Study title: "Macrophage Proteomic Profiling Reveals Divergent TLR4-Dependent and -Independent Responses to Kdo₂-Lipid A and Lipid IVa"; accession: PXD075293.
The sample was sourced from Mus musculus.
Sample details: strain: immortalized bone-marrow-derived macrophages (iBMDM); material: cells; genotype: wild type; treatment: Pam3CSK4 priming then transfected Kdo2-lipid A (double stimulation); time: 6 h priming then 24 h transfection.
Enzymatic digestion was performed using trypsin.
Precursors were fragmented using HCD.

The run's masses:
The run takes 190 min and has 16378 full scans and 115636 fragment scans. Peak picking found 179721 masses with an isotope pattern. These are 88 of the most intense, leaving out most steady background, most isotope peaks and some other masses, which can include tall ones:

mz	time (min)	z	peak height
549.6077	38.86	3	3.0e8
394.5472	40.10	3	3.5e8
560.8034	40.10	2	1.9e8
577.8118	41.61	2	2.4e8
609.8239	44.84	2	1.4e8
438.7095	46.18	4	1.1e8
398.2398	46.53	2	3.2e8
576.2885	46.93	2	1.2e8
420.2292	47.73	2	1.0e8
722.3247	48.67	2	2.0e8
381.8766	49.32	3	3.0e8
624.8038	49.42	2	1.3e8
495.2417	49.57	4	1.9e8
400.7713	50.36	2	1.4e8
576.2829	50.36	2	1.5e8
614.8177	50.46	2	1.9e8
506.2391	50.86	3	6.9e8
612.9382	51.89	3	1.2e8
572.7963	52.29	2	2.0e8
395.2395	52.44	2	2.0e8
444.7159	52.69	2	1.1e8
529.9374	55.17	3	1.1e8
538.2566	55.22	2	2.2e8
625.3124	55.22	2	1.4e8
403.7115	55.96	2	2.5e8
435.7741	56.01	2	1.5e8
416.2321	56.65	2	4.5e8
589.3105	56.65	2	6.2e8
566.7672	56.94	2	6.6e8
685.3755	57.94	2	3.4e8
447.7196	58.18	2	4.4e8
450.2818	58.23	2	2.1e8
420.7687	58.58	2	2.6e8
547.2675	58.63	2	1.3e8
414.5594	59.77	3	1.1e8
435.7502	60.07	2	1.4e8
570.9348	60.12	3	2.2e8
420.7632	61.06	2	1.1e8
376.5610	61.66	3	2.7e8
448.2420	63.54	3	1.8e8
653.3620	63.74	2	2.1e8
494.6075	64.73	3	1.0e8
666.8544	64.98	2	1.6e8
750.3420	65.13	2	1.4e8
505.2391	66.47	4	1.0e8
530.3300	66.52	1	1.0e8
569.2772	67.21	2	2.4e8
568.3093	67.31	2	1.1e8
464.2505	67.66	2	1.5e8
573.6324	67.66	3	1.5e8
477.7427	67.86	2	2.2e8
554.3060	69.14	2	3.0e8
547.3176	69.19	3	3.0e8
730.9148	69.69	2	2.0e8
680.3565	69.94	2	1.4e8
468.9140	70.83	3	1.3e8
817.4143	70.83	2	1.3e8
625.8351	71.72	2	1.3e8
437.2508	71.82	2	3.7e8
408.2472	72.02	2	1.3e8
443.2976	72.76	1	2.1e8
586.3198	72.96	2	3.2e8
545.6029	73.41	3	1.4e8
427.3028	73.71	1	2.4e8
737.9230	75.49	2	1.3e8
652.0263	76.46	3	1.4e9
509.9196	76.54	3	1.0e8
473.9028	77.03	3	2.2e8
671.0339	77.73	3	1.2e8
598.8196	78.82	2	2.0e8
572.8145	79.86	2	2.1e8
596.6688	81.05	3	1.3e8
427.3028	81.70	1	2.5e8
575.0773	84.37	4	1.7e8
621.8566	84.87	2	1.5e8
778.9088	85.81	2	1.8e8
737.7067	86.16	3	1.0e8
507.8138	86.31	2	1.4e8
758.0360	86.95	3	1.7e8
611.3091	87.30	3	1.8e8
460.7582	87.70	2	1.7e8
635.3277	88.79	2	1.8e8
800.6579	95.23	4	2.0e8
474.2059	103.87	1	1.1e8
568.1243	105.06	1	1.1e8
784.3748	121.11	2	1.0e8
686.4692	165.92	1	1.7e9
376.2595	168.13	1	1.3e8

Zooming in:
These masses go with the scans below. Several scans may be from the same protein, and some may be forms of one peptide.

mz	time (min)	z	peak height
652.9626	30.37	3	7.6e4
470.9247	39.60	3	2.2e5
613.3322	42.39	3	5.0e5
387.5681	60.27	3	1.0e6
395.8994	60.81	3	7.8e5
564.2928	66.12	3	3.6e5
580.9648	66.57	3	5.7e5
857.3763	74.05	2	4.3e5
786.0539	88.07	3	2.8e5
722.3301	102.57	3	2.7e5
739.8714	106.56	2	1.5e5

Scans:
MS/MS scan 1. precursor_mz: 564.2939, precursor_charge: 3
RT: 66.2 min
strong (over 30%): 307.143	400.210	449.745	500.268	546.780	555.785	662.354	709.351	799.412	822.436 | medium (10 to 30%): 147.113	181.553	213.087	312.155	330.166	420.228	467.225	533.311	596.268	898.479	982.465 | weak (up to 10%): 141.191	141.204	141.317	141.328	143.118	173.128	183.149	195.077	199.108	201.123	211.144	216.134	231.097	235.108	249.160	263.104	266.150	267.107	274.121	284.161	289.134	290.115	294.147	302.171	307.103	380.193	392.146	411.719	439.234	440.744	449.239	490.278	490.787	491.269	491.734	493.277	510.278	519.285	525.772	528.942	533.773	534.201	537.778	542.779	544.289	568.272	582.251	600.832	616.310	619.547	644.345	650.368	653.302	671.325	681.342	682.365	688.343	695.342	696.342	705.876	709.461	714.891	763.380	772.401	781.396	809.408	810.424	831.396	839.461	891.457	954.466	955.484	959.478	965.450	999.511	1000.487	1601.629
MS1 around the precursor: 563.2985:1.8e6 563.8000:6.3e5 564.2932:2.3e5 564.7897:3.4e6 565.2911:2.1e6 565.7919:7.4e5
Putative IDs:
1. FDEVLKEANQQIEK, 90%
Protein: Mixed lineage kinase domain-like protein (Mlkl, Q9D2Y4)
Assignments:
| m/z | ion |
|---|---|
| 147.11 | y1 |
| 959.48 | y8 |
| 544.29 | y9(2+) |
| 600.83 | y10(2+) |
| 650.37 | y11(2+) |
| 714.89 | y12(2+) |
| 772.40 | y13(2+) |
| 263.10 | b2 |
| 392.15 | b3 |
| 500.27 | y4-17 |
| 705.88 | y12-18(2+) |
| 235.11 | a2 |

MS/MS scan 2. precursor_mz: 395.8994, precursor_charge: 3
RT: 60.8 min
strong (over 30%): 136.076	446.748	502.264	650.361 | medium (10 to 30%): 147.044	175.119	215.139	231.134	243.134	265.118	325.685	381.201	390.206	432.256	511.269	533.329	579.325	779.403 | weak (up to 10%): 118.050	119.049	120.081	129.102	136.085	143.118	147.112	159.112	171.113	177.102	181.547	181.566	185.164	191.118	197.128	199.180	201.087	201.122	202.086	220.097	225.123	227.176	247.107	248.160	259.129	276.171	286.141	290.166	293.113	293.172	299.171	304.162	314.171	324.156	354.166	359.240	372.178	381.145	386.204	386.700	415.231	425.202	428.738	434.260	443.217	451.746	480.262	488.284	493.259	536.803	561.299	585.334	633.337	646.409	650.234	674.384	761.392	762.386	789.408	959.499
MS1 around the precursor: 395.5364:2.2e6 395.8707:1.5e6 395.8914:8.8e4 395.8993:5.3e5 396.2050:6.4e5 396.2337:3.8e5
Putative IDs:
1. IIGIDINK(cam)DK, 30%
2. IIGIDINKD(cam)K, 10%
Positional isomers that this scan does not fully resolve.
Protein: Alcohol dehydrogenase class-3 (Adh5, P28474) (or a close relative), if the peptide is right
Assignments (best match):
| m/z | ion |
|---|---|
| 147.11 | y1 |
| 561.30 | y4 |
| 674.38 | y5 |
| 789.41 | y6 |
| 451.75 | y7(2+) |
| 480.26 | y8(2+) |
| 536.80 | y9(2+) |
| 227.18 | b2 |
| 129.10 | y1-18 |
| 386.20 | y6-18(2+) |
| 386.70 | y6-17(2+) |
| 199.18 | a2 |

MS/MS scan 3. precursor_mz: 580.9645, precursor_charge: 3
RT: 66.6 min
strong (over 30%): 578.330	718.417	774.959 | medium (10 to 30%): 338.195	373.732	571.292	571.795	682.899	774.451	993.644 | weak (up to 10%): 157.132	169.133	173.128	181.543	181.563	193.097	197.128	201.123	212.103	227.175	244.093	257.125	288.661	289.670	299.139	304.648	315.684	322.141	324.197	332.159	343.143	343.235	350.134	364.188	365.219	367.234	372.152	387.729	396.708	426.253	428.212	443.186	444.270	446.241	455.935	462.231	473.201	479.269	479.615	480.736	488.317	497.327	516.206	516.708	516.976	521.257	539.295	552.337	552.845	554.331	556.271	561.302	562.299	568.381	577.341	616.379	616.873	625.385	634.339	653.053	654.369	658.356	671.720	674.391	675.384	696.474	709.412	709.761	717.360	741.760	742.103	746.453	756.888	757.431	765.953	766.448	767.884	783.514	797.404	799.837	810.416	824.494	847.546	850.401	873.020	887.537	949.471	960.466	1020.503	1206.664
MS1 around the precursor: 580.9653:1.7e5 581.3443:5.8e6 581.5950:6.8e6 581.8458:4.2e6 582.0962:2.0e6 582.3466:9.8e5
Putative IDs: unknown

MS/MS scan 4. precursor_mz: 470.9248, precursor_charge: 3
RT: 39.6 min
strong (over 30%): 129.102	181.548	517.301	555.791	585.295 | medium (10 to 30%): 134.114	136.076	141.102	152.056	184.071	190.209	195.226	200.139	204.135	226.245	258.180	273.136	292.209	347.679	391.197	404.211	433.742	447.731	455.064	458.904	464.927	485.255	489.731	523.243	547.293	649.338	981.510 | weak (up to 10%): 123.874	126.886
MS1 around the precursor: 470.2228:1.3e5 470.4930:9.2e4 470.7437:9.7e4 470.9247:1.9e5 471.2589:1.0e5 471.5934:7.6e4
Putative IDs:
1. LKAEHDSILAE(cam)K, 45%
2. LKAEHDSILAEK(cam), 30%
Positional isomers that this scan does not fully resolve.
Protein: Threonine--tRNA ligase 1, cytoplasmic (Tars1, Q9D0R2), if the peptide is right
Assignments (best match):
| m/z | ion |
|---|---|
| 404.21 | y3 |
| 517.30 | y4 |
| 485.26 | y8(2+) |
| 585.30 | y10(2+) |
| 649.34 | y11(2+) |
| 347.68 | b6(2+) |
| 391.20 | b7(2+) |
| 447.73 | b8(2+) |
| 129.10 | y1-18 |
| 464.93 | precursor-18(3+) |

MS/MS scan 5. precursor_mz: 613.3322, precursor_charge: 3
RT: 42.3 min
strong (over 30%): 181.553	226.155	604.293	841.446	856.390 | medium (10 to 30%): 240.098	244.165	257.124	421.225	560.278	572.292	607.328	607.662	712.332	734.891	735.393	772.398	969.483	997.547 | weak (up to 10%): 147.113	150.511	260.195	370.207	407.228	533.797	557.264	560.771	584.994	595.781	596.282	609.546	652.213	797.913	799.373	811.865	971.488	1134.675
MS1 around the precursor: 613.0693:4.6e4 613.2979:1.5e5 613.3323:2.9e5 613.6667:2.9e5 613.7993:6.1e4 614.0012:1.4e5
Putative IDs: unassigned

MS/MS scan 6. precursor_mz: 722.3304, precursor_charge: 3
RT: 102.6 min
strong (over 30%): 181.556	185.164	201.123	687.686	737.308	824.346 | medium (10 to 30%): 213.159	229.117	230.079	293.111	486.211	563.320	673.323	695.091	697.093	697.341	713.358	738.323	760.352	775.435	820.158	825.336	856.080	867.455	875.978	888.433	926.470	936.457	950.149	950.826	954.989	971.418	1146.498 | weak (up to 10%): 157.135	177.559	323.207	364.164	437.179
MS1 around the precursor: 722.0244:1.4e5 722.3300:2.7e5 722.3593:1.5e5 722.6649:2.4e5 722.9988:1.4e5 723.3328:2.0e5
Putative IDs:
1. IVSWLEYESSFSGEEM(ox)QK, 60%
Protein: Peptidyl-prolyl cis-trans isomerase FKBP4 (Fkbp4, P30416), if the peptide is right
Assignments:
| m/z | ion |
|---|---|
| 737.31 | y6 |
| 824.35 | y7 |
| 971.42 | y8 |
| 486.21 | y8(2+) |
| 213.16 | b2 |
| 760.35 | y7-64 |
| 185.16 | a2 |

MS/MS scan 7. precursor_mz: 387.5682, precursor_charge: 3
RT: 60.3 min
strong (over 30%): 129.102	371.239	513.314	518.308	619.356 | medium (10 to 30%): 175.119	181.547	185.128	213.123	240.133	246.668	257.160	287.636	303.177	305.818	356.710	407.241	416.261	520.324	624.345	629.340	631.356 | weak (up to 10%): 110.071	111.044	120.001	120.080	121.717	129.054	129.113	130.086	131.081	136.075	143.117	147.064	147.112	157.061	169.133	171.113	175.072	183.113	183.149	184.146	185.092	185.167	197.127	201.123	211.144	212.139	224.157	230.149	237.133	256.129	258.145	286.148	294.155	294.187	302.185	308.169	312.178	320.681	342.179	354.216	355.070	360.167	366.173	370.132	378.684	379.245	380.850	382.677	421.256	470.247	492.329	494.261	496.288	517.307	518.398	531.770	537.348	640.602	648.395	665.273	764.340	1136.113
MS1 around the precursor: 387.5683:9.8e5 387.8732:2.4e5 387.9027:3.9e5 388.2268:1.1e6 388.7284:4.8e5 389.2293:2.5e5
Putative IDs:
1. VHGLLQPLQR, 99%
Protein: Mixed lineage kinase domain-like protein (Mlkl, Q9D2Y4)
Assignments:
| m/z | ion |
|---|---|
| 175.12 | y1 |
| 303.18 | y2 |
| 416.26 | y3 |
| 513.31 | y4 |
| 257.16 | y4(2+) |
| 237.13 | b2 |
| 294.16 | b3 |
| 407.24 | b4 |
| 520.32 | b5 |
| 286.15 | y2-17 |
| 496.29 | y4-17 |
| 624.35 | y5-17 |
| 631.36 | b6-17 |
| 379.25 | a4 |
| 492.33 | a5 |
| 308.17 | int. HGL |
| 421.26 | int. HGLL |
| 110.07 | H immonium |
| 129.11 | R immonium |

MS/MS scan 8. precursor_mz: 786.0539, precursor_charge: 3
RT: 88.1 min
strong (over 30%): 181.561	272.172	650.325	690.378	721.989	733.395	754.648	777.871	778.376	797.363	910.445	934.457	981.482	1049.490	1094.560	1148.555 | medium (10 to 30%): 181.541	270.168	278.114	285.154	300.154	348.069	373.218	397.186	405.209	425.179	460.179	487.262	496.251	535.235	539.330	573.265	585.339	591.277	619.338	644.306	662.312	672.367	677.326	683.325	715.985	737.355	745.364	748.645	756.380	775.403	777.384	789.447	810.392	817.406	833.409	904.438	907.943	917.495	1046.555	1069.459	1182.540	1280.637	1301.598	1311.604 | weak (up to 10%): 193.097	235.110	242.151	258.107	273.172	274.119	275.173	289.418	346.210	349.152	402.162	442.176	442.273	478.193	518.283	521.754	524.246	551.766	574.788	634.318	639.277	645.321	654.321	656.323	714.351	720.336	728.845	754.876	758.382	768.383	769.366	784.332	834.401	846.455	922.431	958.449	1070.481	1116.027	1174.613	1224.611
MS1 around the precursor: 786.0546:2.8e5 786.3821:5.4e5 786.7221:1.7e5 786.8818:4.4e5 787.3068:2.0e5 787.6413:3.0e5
Putative IDs:
1. NAVLEHM(ox)EELQEQVATLTER, 90%
Protein: Formin-like protein 1 (Fmnl1, Q9JL26)
Assignments:
| m/z | ion |
|---|---|
| 405.21 | y3 |
| 619.34 | y5 |
| 690.38 | y6 |
| 789.45 | y7 |
| 917.50 | y8 |
| 1046.56 | y9 |
| 1174.61 | y10 |
| 285.15 | b3 |
| 1069.46 | b9 |
| 535.24 | b9(2+) |
| 1182.54 | b10 |
| 720.34 | b12(2+) |
| 672.37 | y6-18 |
| 397.19 | b7-18(2+) |

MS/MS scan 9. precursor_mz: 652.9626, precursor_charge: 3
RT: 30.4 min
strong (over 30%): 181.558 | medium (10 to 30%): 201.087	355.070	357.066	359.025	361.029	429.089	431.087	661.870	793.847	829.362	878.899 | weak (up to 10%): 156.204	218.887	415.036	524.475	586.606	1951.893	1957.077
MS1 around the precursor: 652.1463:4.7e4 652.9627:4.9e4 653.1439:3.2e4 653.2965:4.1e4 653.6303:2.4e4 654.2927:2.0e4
Putative IDs:
1. AEVAAGDHPTDAEM(ox)K(cam)GER, 10%
2. AEVAAGDH(cam)PTDAEM(ox)KGER, 10%
3. AEVAAGDHPTDAE(cam)M(ox)KGER, 5%
4. AEVAAGDHPTDAEM(ox)KGE(cam)R, 5%
Positional isomers that this scan does not fully resolve.
Protein: Peptidyl-prolyl cis-trans isomerase FKBP4 (Fkbp4, P30416), if the peptide is right
Assignments (best match):
| m/z | ion |
|---|---|
| 793.85 | y14(2+) |
| 829.36 | y15(2+) |
| 878.90 | y16(2+) |
| 201.09 | b2 |

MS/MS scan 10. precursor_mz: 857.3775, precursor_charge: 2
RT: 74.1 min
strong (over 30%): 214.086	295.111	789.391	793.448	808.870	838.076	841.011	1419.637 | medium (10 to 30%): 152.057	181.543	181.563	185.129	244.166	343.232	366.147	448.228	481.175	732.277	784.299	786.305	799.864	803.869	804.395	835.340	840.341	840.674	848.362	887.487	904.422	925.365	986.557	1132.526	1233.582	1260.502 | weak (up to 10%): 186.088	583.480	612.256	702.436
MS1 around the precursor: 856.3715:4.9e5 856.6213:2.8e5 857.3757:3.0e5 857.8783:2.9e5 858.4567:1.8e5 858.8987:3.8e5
Putative IDs:
1. FM(ox)ADTDLDPGC(cam)TLNK, 90%
Protein: Threonine--tRNA ligase 1, cytoplasmic (Tars1, Q9D0R2)
Assignments:
| m/z | ion |
|---|---|
| 789.39 | y7 |
| 904.42 | y8 |
| 1132.53 | y10 |
| 1233.58 | y11 |
| 1419.64 | y13 |
| 295.11 | b2 |
| 366.15 | b3 |
| 481.18 | b4 |
| 925.37 | b8 |
| 848.36 | precursor-18(2+) |

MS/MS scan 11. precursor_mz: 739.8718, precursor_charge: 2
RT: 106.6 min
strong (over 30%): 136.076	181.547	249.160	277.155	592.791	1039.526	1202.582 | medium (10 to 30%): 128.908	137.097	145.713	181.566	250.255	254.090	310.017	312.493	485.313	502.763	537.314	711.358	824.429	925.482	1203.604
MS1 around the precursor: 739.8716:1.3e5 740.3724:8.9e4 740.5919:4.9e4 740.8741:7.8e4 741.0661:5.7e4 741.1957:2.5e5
Putative IDs:
1. YIYNTLM(ox)EFIR, 99%
Protein: Threonine--tRNA ligase 1, cytoplasmic (Tars1, Q9D0R2)
Assignments:
| m/z | ion |
|---|---|
| 711.36 | y5 |
| 824.43 | y6 |
| 925.48 | y7 |
| 1039.53 | y8 |
| 1202.58 | y9 |
| 277.16 | b2 |
| 592.79 | y9-18(2+) |
| 249.16 | a2 |
| 136.08 | Y immonium |

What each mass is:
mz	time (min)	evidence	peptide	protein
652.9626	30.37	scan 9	AEVAAGDHPTDAEM(ox)K(cam)GER (only a guess)	Fkbp4, if the peptide is right
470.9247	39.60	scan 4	LKAEHDSILAE(cam)K (only a guess)	Tars1, if the peptide is right
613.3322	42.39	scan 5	unknown	-
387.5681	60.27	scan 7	VHGLLQPLQR	Mlkl
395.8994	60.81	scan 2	IIGIDINK(cam)DK (only a guess)	Adh5 (or a close relative), if the peptide is right
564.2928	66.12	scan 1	FDEVLKEANQQIEK	Mlkl
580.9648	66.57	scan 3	unknown	-
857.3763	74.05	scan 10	FM(ox)ADTDLDPGC(cam)TLNK	Tars1
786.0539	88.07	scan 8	NAVLEHM(ox)EELQEQVATLTER	Fmnl1
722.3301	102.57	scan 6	IVSWLEYESSFSGEEM(ox)QK (uncertain)	Fkbp4, if the peptide is right
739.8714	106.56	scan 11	YIYNTLM(ox)EFIR	Tars1

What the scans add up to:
- Scans 1 and 7: 2 peptides of Mixed lineage kinase domain-like protein (Mlkl, Q9D2Y4). These scans cover residues 35-44 and 64-77 of its 472 residues.
- Scans 10 and 11: 2 peptides of Threonine--tRNA ligase 1, cytoplasmic (Tars1, Q9D0R2). These scans cover residues 350-360 and 645-659 of its 722 residues. Scan 4 may belong here too.